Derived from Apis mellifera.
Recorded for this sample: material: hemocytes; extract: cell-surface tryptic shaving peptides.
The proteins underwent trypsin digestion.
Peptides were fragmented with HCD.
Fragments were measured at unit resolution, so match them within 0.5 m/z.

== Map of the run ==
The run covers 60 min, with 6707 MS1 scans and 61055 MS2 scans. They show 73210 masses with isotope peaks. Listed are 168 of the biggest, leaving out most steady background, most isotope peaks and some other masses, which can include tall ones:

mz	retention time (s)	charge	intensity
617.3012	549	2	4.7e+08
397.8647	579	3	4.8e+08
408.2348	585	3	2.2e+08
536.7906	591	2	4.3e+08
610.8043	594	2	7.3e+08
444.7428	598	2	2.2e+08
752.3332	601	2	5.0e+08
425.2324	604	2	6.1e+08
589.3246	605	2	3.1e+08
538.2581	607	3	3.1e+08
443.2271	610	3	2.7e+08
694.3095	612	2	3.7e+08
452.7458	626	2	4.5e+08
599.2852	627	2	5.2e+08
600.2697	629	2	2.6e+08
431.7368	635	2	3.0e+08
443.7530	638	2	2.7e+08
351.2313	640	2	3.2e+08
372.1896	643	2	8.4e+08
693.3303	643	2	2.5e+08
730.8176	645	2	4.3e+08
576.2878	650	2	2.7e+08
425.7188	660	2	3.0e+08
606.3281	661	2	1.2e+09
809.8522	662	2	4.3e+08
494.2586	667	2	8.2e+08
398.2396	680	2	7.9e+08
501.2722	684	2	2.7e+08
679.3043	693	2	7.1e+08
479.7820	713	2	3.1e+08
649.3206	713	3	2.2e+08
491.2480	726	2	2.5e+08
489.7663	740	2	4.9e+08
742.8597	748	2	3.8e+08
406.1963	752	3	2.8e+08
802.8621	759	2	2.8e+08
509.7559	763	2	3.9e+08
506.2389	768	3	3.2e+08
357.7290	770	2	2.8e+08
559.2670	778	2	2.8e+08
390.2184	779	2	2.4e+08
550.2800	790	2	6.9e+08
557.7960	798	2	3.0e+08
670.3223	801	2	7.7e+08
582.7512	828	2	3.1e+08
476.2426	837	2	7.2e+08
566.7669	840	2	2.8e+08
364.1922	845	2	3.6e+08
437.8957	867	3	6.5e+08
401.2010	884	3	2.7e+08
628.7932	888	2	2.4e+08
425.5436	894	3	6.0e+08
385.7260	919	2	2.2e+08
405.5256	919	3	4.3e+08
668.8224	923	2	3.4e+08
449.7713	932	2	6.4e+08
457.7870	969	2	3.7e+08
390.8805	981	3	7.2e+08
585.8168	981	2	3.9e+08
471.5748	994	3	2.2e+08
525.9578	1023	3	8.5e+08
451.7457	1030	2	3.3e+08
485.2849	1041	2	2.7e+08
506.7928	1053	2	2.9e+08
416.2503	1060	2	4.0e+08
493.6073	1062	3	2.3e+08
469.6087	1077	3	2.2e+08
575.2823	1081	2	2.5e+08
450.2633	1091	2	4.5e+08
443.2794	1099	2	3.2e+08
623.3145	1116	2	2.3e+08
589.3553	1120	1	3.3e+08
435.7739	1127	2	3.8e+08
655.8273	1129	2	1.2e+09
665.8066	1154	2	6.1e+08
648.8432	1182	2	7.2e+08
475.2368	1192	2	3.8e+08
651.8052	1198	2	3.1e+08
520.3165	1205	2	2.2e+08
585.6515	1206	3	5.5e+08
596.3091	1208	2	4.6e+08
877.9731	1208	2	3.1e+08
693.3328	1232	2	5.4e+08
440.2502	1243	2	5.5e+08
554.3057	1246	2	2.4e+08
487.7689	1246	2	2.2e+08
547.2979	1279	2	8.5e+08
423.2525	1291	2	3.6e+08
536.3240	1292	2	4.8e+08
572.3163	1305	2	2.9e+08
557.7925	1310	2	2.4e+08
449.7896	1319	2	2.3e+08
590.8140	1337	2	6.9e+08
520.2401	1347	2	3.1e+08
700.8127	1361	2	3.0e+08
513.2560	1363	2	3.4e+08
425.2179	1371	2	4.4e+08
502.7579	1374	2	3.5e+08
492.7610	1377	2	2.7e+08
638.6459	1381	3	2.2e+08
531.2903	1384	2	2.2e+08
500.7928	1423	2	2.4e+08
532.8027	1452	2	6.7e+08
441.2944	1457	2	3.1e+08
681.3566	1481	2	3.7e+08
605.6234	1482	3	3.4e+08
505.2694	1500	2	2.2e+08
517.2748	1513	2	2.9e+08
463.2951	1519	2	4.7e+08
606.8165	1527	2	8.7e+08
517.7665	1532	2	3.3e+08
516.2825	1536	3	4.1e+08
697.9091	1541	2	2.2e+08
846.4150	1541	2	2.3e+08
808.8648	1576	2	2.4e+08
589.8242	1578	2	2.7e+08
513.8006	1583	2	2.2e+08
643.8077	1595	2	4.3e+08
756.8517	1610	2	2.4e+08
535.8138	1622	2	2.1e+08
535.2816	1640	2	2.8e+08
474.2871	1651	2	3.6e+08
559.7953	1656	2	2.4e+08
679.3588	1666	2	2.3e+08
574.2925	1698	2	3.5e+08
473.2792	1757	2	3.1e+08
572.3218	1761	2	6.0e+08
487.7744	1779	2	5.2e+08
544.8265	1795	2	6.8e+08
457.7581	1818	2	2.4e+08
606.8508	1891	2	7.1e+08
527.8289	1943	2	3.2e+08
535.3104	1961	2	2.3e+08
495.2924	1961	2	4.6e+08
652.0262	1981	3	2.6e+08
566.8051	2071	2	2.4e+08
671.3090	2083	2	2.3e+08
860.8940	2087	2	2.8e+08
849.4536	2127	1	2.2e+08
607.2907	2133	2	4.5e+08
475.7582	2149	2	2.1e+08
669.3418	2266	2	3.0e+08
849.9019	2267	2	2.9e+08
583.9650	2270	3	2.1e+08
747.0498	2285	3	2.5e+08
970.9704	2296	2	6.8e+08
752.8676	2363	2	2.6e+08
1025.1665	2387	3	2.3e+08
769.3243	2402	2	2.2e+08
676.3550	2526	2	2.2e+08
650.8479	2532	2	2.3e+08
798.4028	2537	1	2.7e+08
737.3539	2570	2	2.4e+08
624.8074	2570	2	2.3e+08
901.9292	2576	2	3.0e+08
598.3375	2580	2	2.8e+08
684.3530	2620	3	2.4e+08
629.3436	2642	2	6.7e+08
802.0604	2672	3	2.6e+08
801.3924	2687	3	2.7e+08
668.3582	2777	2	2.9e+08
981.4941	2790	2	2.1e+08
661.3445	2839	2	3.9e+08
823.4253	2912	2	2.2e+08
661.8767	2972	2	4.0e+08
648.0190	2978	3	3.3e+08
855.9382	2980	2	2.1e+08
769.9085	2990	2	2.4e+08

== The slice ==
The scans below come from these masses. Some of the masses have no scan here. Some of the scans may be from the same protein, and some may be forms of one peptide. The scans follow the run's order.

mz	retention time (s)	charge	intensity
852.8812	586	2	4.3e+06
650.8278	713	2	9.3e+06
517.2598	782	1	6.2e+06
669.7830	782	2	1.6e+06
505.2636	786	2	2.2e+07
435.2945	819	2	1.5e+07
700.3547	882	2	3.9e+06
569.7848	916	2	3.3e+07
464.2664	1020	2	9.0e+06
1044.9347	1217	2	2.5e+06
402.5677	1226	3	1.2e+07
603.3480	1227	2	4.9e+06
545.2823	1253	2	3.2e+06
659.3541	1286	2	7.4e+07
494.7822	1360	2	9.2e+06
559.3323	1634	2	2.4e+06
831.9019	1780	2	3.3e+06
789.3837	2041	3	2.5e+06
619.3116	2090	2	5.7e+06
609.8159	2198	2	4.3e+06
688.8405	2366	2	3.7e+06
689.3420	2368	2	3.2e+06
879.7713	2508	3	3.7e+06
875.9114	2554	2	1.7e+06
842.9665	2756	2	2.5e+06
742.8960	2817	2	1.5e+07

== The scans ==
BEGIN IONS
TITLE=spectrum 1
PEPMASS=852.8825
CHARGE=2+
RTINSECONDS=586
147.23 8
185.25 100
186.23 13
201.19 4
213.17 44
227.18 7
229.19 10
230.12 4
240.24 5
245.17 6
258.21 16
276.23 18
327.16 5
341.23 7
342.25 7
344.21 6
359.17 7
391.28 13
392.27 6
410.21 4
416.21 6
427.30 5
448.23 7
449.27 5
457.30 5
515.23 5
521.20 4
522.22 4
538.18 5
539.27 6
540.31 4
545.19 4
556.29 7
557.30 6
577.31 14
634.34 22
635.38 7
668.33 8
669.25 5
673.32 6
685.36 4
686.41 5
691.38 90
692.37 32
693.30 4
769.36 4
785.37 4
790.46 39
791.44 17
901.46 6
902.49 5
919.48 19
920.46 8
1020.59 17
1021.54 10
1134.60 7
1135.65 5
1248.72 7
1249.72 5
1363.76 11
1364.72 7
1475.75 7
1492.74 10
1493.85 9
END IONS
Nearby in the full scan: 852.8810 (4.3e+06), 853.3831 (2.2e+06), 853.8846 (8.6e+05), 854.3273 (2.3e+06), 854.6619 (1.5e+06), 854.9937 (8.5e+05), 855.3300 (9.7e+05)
Putative IDs:
1. LVEDNNTEVGGGEDEK (confidence 0.99)
Identified fragments:
| m/z | ion |
|---|---|
| 185.25 | a2 |
| 691.38 | y7 |
| 213.17 | b2 |
| 790.46 | y8 |
| 692.37 | y7+i |
| 634.34 | y6 |
| 919.48 | y9 |
| 276.23 | y2 |
| 1020.59 | y10 |
| 791.44 | y8+i |
| 258.21 | y2-H2O |
| 577.31 | y5 |
| 391.28 | y3 |
| 1363.76 | y13 |
| 1021.54 | y10+i |
| 1492.74 | y14 |
| 1493.85 | y14+i |
| 147.23 | y1 |
| 920.46 | y9+i |
| 668.33 | b6-NH3 |
| 1475.75 | y14-NH3 |
| 1364.72 | y13+i |
| 1248.72 | y12 |
| 342.25 | b3 |
| 1134.60 | y11 |
| 635.38 | y6+i |
| 901.46 | y9-H2O |
| 457.30 | b4 |
| 1135.65 | y11+i |
| 1249.72 | y12+i |
| 669.25 | b6-NH3+i |
| 769.36 | b7-NH3 |
| 685.36 | b6 |

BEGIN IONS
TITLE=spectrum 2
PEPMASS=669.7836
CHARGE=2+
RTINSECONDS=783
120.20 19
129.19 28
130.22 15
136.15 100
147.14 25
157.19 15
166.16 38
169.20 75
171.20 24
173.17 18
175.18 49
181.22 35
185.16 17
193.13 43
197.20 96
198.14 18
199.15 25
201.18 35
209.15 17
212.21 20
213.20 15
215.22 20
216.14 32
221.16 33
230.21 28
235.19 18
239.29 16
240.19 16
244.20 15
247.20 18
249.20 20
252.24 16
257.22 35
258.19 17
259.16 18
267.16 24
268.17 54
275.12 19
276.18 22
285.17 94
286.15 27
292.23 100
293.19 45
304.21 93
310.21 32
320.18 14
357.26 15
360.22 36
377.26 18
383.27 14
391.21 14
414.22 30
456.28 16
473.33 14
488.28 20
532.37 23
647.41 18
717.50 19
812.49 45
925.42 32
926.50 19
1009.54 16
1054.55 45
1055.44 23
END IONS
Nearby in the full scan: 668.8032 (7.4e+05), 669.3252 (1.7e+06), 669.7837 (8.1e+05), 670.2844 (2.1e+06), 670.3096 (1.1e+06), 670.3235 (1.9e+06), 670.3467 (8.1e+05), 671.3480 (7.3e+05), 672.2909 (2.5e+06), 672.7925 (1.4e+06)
Putative IDs:
1. FHEYDDLDER (confidence 0.99)
Identified fragments:
| m/z | ion |
|---|---|
| 136.15 | imm. Y |
| 285.17 | b2 |
| 304.21 | y2 |
| 175.18 | y1 |
| 1054.55 | y8 |
| 257.22 | a2 |
| 925.42 | y7 |
| 414.22 | b3 |
| 267.16 | b2-H2O |
| 532.37 | y4 |
| 1055.44 | y8+i |
| 926.50 | y7+i |
| 647.41 | y5 |
| 157.19 | y1-H2O |

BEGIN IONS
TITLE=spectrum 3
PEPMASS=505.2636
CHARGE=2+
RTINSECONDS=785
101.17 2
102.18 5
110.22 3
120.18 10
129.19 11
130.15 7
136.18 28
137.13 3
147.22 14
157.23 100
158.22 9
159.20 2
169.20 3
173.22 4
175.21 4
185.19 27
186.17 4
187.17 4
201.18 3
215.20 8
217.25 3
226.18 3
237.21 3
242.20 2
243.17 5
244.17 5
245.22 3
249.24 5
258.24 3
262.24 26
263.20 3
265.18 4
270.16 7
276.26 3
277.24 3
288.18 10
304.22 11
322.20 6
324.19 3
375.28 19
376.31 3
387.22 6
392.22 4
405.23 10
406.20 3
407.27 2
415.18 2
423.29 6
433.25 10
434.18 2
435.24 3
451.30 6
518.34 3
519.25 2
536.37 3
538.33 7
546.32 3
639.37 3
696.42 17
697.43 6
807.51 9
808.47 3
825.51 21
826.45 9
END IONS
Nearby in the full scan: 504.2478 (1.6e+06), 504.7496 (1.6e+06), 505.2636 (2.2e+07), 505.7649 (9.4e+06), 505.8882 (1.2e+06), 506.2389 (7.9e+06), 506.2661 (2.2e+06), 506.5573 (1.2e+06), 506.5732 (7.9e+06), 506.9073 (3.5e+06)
Putative IDs:
1. ALEGTYIDK (confidence 0.99)
Identified fragments:
| m/z | ion |
|---|---|
| 157.23 | a2 |
| 136.18 | imm. Y |
| 185.19 | b2 |
| 262.24 | y2 |
| 825.51 | y7 |
| 375.28 | y3 |
| 696.42 | y6 |
| 147.22 | y1 |
| 129.19 | y1-H2O |
| 807.51 | y7-H2O |
| 826.45 | y7+i |
| 538.33 | y4 |
| 697.43 | y6+i |
| 244.17 | y2-H2O |
| 639.37 | y5 |
| 376.31 | y3+i |

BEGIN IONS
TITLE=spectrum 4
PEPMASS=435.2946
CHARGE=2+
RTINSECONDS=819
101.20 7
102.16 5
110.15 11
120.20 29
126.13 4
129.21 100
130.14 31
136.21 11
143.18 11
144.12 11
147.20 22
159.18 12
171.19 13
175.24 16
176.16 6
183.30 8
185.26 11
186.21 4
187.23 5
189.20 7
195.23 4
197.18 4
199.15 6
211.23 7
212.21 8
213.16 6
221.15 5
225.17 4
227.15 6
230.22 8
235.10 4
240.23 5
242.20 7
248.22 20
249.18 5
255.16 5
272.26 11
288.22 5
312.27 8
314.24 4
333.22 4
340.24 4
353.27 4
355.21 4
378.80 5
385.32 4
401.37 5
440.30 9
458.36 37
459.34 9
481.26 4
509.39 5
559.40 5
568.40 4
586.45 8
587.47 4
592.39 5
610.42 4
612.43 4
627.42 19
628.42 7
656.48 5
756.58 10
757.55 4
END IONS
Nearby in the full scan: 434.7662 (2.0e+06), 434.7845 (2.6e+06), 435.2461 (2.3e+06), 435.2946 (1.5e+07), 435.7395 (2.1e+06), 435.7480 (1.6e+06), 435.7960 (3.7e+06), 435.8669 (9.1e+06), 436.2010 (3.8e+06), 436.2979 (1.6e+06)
Putative IDs:
1. LGLKPITK (confidence 0.99)
Identified fragments:
| m/z | ion |
|---|---|
| 129.21 | y1-H2O |
| 458.36 | y4 |
| 147.20 | y1 |
| 248.22 | y2 |
| 171.19 | b2 |
| 143.18 | a2 |
| 756.58 | y7 |
| 459.34 | y4+i |
| 440.30 | y4-H2O |
| 586.45 | y5 |
| 509.39 | b5 |
| 568.40 | y5-H2O |
| 757.55 | y7+i |

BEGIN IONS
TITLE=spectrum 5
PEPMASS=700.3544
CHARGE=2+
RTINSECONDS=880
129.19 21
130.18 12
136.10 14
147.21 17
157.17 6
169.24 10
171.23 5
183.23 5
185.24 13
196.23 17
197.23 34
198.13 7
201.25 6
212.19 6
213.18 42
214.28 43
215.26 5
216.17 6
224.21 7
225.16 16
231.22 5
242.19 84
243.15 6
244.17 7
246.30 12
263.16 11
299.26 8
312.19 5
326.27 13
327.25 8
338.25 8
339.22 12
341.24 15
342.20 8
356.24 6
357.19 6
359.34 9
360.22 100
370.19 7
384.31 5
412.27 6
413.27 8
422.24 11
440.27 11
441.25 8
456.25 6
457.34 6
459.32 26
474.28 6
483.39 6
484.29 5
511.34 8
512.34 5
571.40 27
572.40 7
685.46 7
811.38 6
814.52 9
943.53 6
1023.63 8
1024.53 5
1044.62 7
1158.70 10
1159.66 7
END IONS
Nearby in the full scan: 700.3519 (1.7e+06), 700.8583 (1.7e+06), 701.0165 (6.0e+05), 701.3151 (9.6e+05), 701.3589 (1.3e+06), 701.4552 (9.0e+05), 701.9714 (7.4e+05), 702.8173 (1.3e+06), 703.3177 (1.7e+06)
Putative IDs:
1. QINTEENPDIVK (confidence 0.99)
Identified fragments:
| m/z | ion |
|---|---|
| 242.19 | b2 |
| 214.28 | a2 |
| 571.40 | y5 |
| 129.19 | y1-H2O |
| 147.21 | y1 |
| 225.16 | b2-NH3 |
| 341.24 | y3-H2O |
| 246.30 | y2 |
| 339.22 | b3-NH3 |
| 440.27 | b4-NH3 |
| 1158.70 | y10 |
| 814.52 | y7 |
| 359.34 | y3 |
| 338.25 | b3-H2O |
| 685.46 | y6 |
| 572.40 | y5+i |
| 1159.66 | y10+i |
| 1044.62 | y9 |
| 224.21 | b2-H2O |
| 811.38 | b7-H2O |
| 474.28 | y4 |
| 943.53 | y8 |
| 356.24 | b3 |

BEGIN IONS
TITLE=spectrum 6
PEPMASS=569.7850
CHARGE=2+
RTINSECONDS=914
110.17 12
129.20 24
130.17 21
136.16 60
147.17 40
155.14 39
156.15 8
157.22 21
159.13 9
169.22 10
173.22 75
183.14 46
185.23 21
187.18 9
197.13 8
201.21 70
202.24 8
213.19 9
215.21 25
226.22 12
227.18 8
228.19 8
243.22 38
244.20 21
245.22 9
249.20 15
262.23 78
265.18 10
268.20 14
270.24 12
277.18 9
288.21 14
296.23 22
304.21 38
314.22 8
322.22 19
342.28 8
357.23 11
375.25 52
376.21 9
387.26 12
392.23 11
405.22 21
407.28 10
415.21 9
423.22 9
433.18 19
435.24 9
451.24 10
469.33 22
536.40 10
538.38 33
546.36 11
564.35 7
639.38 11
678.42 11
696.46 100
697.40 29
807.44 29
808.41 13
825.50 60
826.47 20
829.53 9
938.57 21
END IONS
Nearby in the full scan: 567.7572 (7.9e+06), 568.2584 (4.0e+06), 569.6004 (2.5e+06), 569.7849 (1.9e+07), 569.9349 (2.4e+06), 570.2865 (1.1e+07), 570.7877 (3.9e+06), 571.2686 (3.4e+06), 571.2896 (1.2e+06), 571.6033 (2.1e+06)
Compared with scan 3, the neutral mass is about 129.04 Da heavier. Recurring here: that scan's y1, y2, y3, y4, y5, y6 and y7. Moved by the same mass: scan 3's b2 to 314.22 (b3 here).
Putative IDs:
1. EALEGTYIDK (confidence 0.99)
Identified fragments:
| m/z | ion |
|---|---|
| 696.46 | y6 |
| 262.23 | y2 |
| 173.22 | a2 |
| 201.21 | b2 |
| 825.50 | y7 |
| 136.16 | imm. Y |
| 375.25 | y3 |
| 183.14 | b2-H2O |
| 147.17 | y1 |
| 538.38 | y4 |
| 807.44 | y7-H2O |
| 697.40 | y6+i |
| 129.20 | y1-H2O |
| 296.23 | b3-H2O |
| 938.57 | y8 |
| 826.47 | y7+i |
| 639.38 | y5 |
| 678.42 | y6-H2O |
| 415.21 | a4 |
| 376.21 | y3+i |
| 314.22 | b3 |

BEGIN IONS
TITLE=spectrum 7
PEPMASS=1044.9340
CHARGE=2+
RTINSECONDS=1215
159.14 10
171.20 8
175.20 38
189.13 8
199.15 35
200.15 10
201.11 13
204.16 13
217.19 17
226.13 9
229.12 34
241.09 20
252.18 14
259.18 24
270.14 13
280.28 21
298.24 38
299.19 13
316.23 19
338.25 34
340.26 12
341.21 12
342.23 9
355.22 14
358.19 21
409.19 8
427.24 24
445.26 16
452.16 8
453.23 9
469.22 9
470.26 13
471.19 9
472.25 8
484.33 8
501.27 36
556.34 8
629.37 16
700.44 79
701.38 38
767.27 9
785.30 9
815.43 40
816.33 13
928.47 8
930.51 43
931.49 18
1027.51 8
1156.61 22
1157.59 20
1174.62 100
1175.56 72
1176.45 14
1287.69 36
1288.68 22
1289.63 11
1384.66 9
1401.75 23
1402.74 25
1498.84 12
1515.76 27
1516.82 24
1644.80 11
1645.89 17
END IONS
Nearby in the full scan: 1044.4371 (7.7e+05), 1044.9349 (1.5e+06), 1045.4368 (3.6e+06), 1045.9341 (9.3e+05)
Putative IDs:
1. ESVEENNIEDDDAQYYR (confidence 0.99)
Identified fragments:
| m/z | ion |
|---|---|
| 1174.62 | y9 |
| 700.44 | y5 |
| 1175.56 | y9+i |
| 930.51 | y7 |
| 815.43 | y6 |
| 175.20 | y1 |
| 298.24 | b3-H2O |
| 701.38 | y5+i |
| 1287.69 | y10 |
| 501.27 | y3 |
| 199.15 | b2-H2O |
| 338.25 | y2 |
| 1515.76 | y12 |
| 427.24 | b4-H2O |
| 1516.82 | y12+i |
| 1401.75 | y11 |
| 1156.61 | y9-H2O |
| 1288.68 | y10+i |
| 1157.59 | y9-H2O+i |
| 316.23 | b3 |
| 931.49 | y7+i |
| 217.19 | b2 |
| 629.37 | y4 |
| 445.26 | b4 |
| 816.33 | y6+i |
| 1644.80 | y13 |
| 1384.66 | y11-NH3 |
| 785.30 | b7-NH3 |
| 556.34 | b5-H2O |
| 189.13 | a2 |
| 484.33 | y3-NH3 |
| 1027.51 | b9-NH3 or y8-H2O |

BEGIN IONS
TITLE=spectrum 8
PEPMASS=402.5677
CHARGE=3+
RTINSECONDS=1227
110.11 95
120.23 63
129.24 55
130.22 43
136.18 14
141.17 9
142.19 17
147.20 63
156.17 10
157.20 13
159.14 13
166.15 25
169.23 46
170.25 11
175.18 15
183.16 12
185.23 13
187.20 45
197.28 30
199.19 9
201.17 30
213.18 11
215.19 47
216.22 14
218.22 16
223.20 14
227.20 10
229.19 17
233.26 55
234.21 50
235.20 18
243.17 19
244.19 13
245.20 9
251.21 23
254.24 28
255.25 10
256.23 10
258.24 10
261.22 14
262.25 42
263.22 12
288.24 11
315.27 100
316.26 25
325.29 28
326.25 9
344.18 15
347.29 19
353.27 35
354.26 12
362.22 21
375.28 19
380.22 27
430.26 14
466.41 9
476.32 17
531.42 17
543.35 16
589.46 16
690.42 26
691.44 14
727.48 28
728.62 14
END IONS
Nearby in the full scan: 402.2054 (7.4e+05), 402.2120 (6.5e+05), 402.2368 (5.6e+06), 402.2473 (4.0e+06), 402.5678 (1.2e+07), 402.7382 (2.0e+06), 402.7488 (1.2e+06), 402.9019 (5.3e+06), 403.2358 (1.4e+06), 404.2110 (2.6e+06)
Putative IDs:
1. VEIHPVGVIDK (confidence 0.85)
Identified fragments:
| m/z | ion |
|---|---|
| 110.11 | imm. H |
| 147.20 | y1 |
| 129.24 | y1-H2O |
| 262.25 | y2 |
| 201.17 | a2 |
| 727.48 | y7 |
| 375.28 | y3 |
| 229.19 | b2 |
| 531.42 | y5 |
| 728.62 | y7+i |

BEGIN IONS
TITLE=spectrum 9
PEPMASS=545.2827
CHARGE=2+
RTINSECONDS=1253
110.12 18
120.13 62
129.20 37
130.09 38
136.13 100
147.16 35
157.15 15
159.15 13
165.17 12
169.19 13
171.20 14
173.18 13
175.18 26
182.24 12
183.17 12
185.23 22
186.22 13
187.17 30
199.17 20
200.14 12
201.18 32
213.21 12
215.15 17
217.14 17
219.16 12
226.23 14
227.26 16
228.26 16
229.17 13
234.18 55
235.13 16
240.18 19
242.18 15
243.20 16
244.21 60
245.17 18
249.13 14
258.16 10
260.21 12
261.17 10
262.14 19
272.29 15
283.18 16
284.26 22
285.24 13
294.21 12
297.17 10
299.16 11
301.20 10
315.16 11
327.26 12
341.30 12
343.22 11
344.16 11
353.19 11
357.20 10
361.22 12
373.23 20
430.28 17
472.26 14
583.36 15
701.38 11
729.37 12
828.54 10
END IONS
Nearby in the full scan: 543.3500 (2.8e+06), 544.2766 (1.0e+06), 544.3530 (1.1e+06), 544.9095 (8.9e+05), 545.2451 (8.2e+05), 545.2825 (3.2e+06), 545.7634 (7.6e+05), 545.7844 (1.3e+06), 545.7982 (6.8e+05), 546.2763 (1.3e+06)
Putative IDs:
1. NFVDEQIPK (confidence 0.99)
Identified fragments:
| m/z | ion |
|---|---|
| 120.13 | imm. F |
| 244.21 | y2 |
| 234.18 | a2 |
| 130.09 | y1-NH3 |
| 129.20 | y1-H2O |
| 147.16 | y1 |
| 262.14 | b2 |
| 243.20 | y4^2 |
| 226.23 | y2-H2O |
| 729.37 | y6 |
| 361.22 | b3 |
| 344.16 | b3-NH3 |
| 343.22 | b3-H2O |
| 828.54 | y7 |
| 357.20 | y3 |

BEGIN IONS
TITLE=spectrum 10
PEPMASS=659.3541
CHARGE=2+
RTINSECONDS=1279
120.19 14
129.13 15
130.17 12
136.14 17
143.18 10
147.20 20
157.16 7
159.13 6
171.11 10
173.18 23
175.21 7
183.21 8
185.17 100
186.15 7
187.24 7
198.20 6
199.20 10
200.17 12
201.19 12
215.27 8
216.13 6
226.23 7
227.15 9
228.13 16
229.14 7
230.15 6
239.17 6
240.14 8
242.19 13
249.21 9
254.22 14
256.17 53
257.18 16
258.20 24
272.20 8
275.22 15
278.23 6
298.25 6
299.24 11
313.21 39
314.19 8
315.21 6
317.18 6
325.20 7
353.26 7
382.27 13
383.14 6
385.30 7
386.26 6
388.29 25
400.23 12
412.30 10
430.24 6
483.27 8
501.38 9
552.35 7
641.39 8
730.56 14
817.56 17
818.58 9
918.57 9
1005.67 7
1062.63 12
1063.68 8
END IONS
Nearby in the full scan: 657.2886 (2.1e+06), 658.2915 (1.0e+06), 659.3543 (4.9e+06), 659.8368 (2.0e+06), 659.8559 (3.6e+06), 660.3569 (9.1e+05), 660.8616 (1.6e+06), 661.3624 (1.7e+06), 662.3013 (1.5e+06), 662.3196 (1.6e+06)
Putative IDs:
1. [Acetyl]-AAAGSTSAGTILQK (confidence 0.99)
Identified fragments:
| m/z | ion |
|---|---|
| 185.17 | b2 |
| 256.17 | b3 |
| 313.21 | b4 |
| 388.29 | y3 |
| 258.20 | y2-NH3 |
| 147.20 | y1 |
| 817.56 | y8 |
| 228.13 | a3 |
| 275.22 | y2 |
| 129.13 | y1-H2O |
| 730.56 | y7 |
| 382.27 | b5-H2O |
| 1062.63 | y11 |
| 400.23 | b5 |
| 501.38 | y4 or b6 |
| 818.58 | y8+i |
| 918.57 | y9 |
| 641.39 | b8-H2O |
| 483.27 | b6-H2O |
| 1063.68 | y11+i |
| 157.16 | a2 |
| 1005.67 | y10 |
| 239.17 | b3-NH3 |

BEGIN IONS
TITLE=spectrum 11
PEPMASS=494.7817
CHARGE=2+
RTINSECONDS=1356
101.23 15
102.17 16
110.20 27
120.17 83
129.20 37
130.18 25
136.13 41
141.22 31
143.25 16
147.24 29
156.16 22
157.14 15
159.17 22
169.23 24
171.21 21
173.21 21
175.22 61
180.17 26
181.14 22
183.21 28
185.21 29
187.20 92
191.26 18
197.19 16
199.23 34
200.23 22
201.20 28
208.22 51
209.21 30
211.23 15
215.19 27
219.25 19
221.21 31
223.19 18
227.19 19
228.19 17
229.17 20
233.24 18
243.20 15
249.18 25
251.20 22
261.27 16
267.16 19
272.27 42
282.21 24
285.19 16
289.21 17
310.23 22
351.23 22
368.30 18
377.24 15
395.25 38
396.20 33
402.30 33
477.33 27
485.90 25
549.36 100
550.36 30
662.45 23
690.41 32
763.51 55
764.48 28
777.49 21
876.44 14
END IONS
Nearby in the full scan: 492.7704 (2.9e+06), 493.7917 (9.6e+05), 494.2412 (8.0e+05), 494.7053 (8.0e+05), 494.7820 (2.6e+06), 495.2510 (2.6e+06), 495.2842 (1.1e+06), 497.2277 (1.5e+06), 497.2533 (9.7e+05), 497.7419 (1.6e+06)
Putative IDs:
1. QPTIFLNR (confidence 0.95)
Identified fragments:
| m/z | ion |
|---|---|
| 549.36 | y4 |
| 120.17 | imm. F |
| 175.22 | y1 |
| 763.51 | y6 |
| 208.22 | b2-H2O |
| 402.30 | y3 |
| 550.36 | y4+i |
| 764.48 | y6+i |
| 485.90 | prec-H2O^2 |
| 662.45 | y5 |
| 310.23 | b3-NH3 |
| 289.21 | y2 |
| 101.23 | a1 |

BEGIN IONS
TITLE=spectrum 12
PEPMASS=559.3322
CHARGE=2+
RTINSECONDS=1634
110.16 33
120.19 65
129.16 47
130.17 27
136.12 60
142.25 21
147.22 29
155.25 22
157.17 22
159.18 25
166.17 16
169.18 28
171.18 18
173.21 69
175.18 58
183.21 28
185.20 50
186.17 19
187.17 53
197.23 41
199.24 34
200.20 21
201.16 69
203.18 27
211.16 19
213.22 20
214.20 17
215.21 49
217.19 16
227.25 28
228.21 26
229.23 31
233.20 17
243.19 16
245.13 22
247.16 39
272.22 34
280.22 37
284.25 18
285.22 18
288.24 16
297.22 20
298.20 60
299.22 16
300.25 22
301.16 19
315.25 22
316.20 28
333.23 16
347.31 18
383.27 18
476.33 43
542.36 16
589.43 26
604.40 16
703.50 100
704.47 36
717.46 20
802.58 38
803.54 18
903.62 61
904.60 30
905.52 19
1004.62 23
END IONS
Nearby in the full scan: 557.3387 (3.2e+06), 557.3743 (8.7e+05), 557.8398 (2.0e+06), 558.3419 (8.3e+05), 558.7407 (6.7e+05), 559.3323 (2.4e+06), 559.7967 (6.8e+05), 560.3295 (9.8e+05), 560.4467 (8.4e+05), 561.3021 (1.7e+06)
Putative IDs:
1. LTTVNLSTIR (confidence 0.99)
Identified fragments:
| m/z | ion |
|---|---|
| 703.50 | y6 |
| 903.62 | y8 |
| 298.20 | b3-H2O |
| 175.18 | y1 |
| 187.17 | a2 |
| 215.21 | b2 |
| 476.33 | y4 |
| 197.23 | b2-H2O |
| 802.58 | y7 |
| 704.47 | y6+i |
| 904.60 | y8+i |
| 316.20 | b3 |
| 589.43 | y5 |
| 1004.62 | y9 |
| 157.17 | y1-H2O |
| 803.54 | y7+i |
| 288.24 | y2 or a3 |

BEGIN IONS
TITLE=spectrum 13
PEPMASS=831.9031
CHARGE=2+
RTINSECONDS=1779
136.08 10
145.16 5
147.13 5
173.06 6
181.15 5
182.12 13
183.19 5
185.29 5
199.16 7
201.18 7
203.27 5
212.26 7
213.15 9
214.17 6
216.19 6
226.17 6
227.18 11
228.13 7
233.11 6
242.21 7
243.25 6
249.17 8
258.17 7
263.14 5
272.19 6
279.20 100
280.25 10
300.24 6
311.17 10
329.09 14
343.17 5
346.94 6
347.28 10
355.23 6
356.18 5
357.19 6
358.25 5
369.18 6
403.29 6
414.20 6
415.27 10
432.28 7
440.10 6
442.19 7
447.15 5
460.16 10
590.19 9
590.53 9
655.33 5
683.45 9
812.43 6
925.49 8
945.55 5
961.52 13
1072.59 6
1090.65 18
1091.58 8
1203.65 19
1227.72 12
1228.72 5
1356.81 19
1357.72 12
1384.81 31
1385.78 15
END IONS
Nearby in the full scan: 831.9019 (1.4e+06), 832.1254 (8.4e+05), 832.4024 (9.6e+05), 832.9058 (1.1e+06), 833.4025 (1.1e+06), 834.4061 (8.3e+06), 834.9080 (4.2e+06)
Putative IDs:
1. SGSDLLESRPNVEPY (confidence 0.99)
Identified fragments:
| m/z | ion |
|---|---|
| 279.20 | y2 |
| 1384.81 | b13 |
| 1203.65 | y10 |
| 1356.81 | a13 |
| 1090.65 | y9 |
| 1385.78 | b13+i |
| 329.09 | b4-H2O |
| 182.12 | y1 |
| 961.52 | y8 |
| 1227.72 | a12 |
| 347.28 | b4 |
| 136.08 | imm. Y |
| 460.16 | b5 |
| 1091.58 | y9+i |
| 442.19 | b5-H2O |
| 432.28 | a5 |
| 1072.59 | y9-H2O |
| 145.16 | b2 |
| 945.55 | b9 |

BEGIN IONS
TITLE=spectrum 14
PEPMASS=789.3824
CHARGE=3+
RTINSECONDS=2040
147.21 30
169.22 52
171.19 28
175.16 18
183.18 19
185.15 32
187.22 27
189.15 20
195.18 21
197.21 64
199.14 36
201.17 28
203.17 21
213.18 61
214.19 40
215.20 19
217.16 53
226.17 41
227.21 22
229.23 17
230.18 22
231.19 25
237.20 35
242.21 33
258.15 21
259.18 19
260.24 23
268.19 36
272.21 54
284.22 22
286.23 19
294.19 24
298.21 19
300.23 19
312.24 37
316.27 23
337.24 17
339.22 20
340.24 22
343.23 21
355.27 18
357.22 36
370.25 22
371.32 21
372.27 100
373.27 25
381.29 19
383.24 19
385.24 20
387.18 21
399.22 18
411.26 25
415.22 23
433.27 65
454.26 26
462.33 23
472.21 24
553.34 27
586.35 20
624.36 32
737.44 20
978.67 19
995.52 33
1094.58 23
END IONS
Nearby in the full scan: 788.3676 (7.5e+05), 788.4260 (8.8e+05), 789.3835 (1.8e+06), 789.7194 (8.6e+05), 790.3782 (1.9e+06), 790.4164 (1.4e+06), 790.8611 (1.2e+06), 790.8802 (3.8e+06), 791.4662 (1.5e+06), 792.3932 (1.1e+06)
Putative IDs:
1. ETVSESEVEDDPLNHVTLPQK (confidence 0.85)
Identified fragments:
| m/z | ion |
|---|---|
| 372.27 | y3 |
| 213.18 | b2-H2O |
| 312.24 | b3-H2O |
| 147.21 | y1 |
| 553.34 | b10^2 |
| 231.19 | b2 |
| 373.27 | y3+i |
| 203.17 | a2 |
| 258.15 | y2-NH3 |
| 586.35 | y5 |
| 383.24 | y10^3 |
| 355.27 | y3-NH3 |
| 399.22 | b4-H2O |

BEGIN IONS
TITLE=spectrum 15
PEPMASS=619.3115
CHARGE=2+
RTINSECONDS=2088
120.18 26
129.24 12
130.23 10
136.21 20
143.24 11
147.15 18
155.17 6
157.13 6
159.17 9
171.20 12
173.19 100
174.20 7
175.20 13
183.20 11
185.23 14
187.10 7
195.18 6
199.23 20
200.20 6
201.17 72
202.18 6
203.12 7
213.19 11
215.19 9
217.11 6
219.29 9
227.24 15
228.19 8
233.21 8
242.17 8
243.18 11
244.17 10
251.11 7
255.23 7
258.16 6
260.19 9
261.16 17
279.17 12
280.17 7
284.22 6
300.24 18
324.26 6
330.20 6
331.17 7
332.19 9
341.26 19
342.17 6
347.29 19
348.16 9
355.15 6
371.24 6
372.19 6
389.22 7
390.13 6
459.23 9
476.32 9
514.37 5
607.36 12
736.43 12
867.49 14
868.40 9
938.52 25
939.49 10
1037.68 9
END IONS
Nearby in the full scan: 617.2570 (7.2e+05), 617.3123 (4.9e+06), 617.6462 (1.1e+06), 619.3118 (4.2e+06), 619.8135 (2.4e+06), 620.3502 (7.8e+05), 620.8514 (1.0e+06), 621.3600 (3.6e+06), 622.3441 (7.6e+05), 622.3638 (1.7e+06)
Putative IDs:
1. SLVAMEMESLK (confidence 0.99)
Identified fragments:
| m/z | ion |
|---|---|
| 173.19 | a2 |
| 201.17 | b2 |
| 938.52 | y8 |
| 347.29 | y3 |
| 147.15 | y1 |
| 300.24 | b3 |
| 867.49 | y7 |
| 129.24 | y1-H2O |
| 736.43 | y6 |
| 607.36 | y5 |
| 243.18 | y2-NH3 |
| 183.20 | b2-H2O |
| 939.49 | y8+i |
| 476.32 | y4 |
| 459.23 | y4-NH3 |
| 260.19 | y2 |
| 1037.68 | y9 |
| 868.40 | y7+i |
| 242.17 | y2-H2O |
| 330.20 | y3-NH3 |
| 371.24 | b4 |

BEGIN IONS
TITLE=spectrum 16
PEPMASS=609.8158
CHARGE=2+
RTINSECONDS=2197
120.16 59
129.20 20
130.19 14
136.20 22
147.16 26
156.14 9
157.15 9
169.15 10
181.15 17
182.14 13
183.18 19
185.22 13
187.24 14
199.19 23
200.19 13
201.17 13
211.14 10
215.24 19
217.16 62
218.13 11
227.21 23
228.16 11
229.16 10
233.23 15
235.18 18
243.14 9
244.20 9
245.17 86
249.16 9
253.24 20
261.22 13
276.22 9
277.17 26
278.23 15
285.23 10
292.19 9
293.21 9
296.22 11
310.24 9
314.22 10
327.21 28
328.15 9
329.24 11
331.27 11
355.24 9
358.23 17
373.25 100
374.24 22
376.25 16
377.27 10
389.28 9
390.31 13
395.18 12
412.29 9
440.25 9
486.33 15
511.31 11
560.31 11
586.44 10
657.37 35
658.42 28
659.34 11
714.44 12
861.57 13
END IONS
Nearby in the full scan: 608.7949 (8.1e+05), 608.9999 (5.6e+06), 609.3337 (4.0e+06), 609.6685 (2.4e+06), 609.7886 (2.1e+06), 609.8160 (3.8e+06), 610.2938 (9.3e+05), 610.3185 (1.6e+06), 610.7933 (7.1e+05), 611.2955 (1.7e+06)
Putative IDs:
1. DELFEVIPEK (confidence 0.99)
Identified fragments:
| m/z | ion |
|---|---|
| 373.25 | y3 |
| 245.17 | b2 |
| 217.16 | a2 |
| 120.16 | imm. F |
| 147.16 | y1 |
| 374.24 | y3+i |
| 358.23 | b3 |
| 486.33 | y4 |
| 861.57 | y7 |
| 714.44 | y6 |
| 293.21 | y5^2 |
| 276.22 | y2 |
| 355.24 | y3-H2O |

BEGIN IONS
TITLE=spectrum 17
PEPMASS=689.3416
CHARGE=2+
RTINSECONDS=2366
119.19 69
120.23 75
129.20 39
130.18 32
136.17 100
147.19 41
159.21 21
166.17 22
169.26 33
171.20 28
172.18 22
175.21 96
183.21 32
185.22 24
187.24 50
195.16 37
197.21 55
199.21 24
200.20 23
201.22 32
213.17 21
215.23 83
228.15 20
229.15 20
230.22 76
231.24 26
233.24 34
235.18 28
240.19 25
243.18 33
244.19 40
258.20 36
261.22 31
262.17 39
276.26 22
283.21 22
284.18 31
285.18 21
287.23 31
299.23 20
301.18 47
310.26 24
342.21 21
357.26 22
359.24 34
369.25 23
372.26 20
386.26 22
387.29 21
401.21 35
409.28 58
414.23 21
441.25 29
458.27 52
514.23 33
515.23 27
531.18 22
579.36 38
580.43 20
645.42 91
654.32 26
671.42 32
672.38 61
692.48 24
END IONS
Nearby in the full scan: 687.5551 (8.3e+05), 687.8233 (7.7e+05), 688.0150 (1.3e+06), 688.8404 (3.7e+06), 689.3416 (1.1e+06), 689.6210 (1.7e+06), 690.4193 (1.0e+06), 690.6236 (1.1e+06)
Putative IDs:
1. TQEYYLGIFDK selected as M+1 (confidence 0.99)
Identified fragments:
| m/z | ion |
|---|---|
| 136.17 | imm. Y |
| 230.22 | b2 |
| 120.23 | imm. F |
| 409.28 | y3 |
| 147.19 | y1 |
| 262.17 | y2 |
| 129.20 | y1-H2O |
| 579.36 | y5 |
| 359.24 | b3 |
| 692.48 | y6 |
| 342.21 | b3-NH3 |
| 213.17 | b2-NH3 |

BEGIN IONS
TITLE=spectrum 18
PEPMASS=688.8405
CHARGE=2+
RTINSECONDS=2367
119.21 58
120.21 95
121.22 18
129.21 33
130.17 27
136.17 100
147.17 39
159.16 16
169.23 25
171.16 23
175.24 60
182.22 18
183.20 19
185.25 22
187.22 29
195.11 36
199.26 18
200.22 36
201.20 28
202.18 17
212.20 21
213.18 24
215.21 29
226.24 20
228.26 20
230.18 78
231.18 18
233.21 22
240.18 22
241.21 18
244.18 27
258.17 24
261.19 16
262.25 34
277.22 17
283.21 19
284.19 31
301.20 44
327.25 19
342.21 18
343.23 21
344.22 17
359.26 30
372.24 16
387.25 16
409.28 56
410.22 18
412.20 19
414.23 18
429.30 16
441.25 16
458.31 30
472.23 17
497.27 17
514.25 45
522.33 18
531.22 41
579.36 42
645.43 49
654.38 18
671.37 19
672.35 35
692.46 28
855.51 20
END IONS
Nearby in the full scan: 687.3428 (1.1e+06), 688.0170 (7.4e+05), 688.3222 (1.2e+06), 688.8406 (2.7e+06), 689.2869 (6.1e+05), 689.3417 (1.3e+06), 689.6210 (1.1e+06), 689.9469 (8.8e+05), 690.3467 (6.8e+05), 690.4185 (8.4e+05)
Putative IDs:
1. TQEYYLGIFDK (confidence 0.99)
Identified fragments:
| m/z | ion |
|---|---|
| 136.17 | imm. Y |
| 120.21 | imm. F |
| 230.18 | b2 |
| 409.28 | y3 |
| 579.36 | y5 |
| 147.17 | y1 |
| 262.25 | y2 |
| 129.21 | y1-H2O |
| 359.26 | b3 |
| 692.46 | y6 |
| 244.18 | y2-H2O |
| 213.18 | b2-NH3 |
| 212.20 | b2-H2O |
| 855.51 | y7 |
| 342.21 | b3-NH3 |
| 410.22 | y3+i |
| 522.33 | y4 or b4 |

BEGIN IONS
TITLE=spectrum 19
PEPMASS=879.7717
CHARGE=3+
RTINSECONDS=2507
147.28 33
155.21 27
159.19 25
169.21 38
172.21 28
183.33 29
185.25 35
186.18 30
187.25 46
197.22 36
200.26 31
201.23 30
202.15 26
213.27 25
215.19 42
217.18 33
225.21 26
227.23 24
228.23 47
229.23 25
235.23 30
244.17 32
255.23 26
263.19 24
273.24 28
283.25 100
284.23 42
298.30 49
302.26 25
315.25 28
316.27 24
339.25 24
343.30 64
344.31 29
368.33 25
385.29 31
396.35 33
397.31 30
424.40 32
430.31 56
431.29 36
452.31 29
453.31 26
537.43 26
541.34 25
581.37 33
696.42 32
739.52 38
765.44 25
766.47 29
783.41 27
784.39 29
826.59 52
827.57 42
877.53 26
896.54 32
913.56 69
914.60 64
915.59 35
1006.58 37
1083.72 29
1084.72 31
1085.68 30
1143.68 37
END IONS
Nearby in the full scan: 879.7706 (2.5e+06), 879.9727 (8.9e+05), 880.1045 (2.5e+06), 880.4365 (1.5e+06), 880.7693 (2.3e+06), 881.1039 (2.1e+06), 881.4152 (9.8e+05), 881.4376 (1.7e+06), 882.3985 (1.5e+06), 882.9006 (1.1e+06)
Putative IDs:
1. HSNIEDSINSLTDQGISPAEVSPVK (confidence 0.99)
Identified fragments:
| m/z | ion |
|---|---|
| 913.56 | y9 |
| 343.30 | y3 |
| 430.31 | y4 |
| 826.59 | y8 |
| 228.23 | y2-H2O |
| 197.22 | a2 |
| 147.28 | y1 |
| 581.37 | b5 |
| 696.42 | b6 |
| 896.54 | b8 |
| 1083.72 | y11 |
| 452.31 | b4 |
| 172.21 | y3^2 |
| 783.41 | b7 |
| 225.21 | b2 |
| 765.44 | b7-H2O |
| 339.25 | b3 |

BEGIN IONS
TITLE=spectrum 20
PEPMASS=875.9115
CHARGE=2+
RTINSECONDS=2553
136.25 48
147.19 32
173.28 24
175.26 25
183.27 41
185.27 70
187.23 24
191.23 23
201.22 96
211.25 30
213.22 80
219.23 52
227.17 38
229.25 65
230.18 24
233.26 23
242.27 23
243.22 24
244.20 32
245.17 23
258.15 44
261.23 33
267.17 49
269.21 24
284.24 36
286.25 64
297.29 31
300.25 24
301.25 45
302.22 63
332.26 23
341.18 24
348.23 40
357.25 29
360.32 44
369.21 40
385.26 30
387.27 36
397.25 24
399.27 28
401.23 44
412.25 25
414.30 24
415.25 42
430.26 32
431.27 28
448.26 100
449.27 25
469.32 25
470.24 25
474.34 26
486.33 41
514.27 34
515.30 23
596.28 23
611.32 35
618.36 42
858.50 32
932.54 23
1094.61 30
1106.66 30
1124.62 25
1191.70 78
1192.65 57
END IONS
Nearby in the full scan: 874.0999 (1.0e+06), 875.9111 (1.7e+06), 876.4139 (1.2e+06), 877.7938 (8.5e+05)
Putative IDs:
1. VEDGLLDGEVLYHEY (confidence 0.90)
Identified fragments:
| m/z | ion |
|---|---|
| 448.26 | y3 |
| 201.22 | a2 |
| 229.25 | b2 |
| 136.25 | imm. Y |
| 401.23 | b4 |
| 611.32 | y4 |
| 514.27 | b5 |
| 211.25 | b2-H2O |
| 1124.62 | y9 |
| 449.27 | y3+i |

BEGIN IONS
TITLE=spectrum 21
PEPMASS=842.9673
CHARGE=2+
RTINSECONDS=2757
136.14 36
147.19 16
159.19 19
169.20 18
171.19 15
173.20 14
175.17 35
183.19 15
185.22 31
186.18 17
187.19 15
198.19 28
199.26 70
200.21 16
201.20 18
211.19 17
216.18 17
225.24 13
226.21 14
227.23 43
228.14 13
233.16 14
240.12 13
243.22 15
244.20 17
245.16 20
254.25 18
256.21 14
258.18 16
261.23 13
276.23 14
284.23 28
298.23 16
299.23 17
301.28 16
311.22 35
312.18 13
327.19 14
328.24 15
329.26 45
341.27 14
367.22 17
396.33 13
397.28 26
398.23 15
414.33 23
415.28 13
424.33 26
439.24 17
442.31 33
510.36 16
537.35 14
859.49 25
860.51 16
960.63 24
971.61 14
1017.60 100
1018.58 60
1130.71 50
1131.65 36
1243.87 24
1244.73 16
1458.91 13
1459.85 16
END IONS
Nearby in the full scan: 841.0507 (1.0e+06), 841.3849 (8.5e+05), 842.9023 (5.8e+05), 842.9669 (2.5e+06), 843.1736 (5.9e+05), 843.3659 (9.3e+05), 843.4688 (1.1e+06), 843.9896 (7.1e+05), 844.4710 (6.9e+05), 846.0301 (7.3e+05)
Putative IDs:
1. LLGSALLGTGSYIYTR (confidence 0.99)
Identified fragments:
| m/z | ion |
|---|---|
| 1017.60 | y9 |
| 199.26 | a2 |
| 1018.58 | y9+i |
| 1130.71 | y10 |
| 227.23 | b2 |
| 136.14 | imm. Y |
| 1131.65 | y10+i |
| 175.17 | y1 |
| 442.31 | b5 |
| 284.23 | b3 |
| 424.33 | b5-H2O |
| 859.49 | y7 |
| 960.63 | y8 |
| 1243.87 | y11 |
| 414.33 | a5 |
| 439.24 | y3 |
| 258.18 | y2-H2O |
| 1244.73 | y11+i |
| 860.51 | y7+i |
| 256.21 | a3 |
| 276.23 | y2 |
| 537.35 | b6-H2O |
| 1458.91 | y14 |

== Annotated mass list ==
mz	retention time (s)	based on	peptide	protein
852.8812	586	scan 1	LVEDNNTEVGGGEDEK	Density-regulated protein (A0A7M7R9D6)
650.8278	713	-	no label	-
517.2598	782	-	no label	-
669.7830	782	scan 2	FHEYDDLDER	Endoplasmic reticulum lectin 1 (A0A7M7R4S7)
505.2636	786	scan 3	ALEGTYIDK	Small ribosomal subunit protein uS17 (A0A7M7LMT9)
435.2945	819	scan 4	LGLKPITK	Uncharacterized protein LOC552534 (A0A7M7RB05)
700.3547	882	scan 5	QINTEENPDIVK	Protein Peter pan (A0A7M7R9H9)
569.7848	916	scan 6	EALEGTYIDK	Small ribosomal subunit protein uS17 (A0A7M7LMT9)
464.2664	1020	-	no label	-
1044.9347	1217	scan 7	ESVEENNIEDDDAQYYR	Protein Peter pan (A0A7M7R9H9)
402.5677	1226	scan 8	VEIHPVGVIDK	Endoplasmic reticulum lectin 1 (A0A7M7R4S7)
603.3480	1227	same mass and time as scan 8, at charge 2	VEIHPVGVIDK	Endoplasmic reticulum lectin 1 (A0A7M7R4S7)
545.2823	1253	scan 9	NFVDEQIPK	Uncharacterized protein LOC552534 (A0A7M7RB05)
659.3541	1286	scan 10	[Acetyl]-AAAGSTSAGTILQK	Uncharacterized protein LOC552534 (A0A7M7RB05)
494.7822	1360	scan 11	QPTIFLNR	Small ribosomal subunit protein uS17 (A0A7M7LMT9)
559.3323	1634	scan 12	LTTVNLSTIR	Protein Peter pan (A0A7M7R9H9)
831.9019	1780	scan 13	SGSDLLESRPNVEPY	Endoplasmic reticulum lectin 1 (A0A7M7R4S7)
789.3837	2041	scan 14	ETVSESEVEDDPLNHVTLPQK	Protein Peter pan (A0A7M7R9H9)
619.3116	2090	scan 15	SLVAMEMESLK	Endoplasmic reticulum lectin 1 (A0A7M7R4S7)
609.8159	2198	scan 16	DELFEVIPEK	Density-regulated protein (A0A7M7R9D6)
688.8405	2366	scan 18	TQEYYLGIFDK	Endoplasmic reticulum lectin 1 (A0A7M7R4S7)
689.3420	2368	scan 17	TQEYYLGIFDK selected as M+1	Endoplasmic reticulum lectin 1 (A0A7M7R4S7)
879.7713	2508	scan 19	HSNIEDSINSLTDQGISPAEVSPVK	Endoplasmic reticulum lectin 1 (A0A7M7R4S7)
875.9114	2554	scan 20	VEDGLLDGEVLYHEY	Protein Peter pan (A0A7M7R9H9)
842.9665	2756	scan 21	LLGSALLGTGSYIYTR	Uncharacterized protein LOC552534 (A0A7M7RB05)
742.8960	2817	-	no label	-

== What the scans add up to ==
- Scans 1 and 16: 2 peptides of Density-regulated protein (552539, A0A7M7R9D6). These scans cover residues 62-77 and 157-166 of its 183 residues.
- Scans 2, 8, 13, 15, 17, 18 and 19: 6 peptides of Endoplasmic reticulum lectin 1 (LOC411006, A0A7M7R4S7). These scans cover residues 40-54, 132-142, 261-271, 304-339 and 496-505 of its 511 residues.
- Scans 3, 6 and 11: 3 peptides of Small ribosomal subunit protein uS17 (724868, A0A7M7LMT9). These scans cover residues 12-19 and 46-55 of its 155 residues.
- Scans 4, 9, 10 and 21: 4 peptides of Uncharacterized protein LOC552534 (552534, A0A7M7RB05). These scans cover residues 2-23, 65-80 and 144-152 of its 153 residues.
- Scans 5, 7, 12, 14 and 20: 5 peptides of Protein Peter pan (411953, A0A7M7R9H9). These scans cover residues 15-26, 168-177, 233-253, 283-297 and 364-380 of its 418 residues.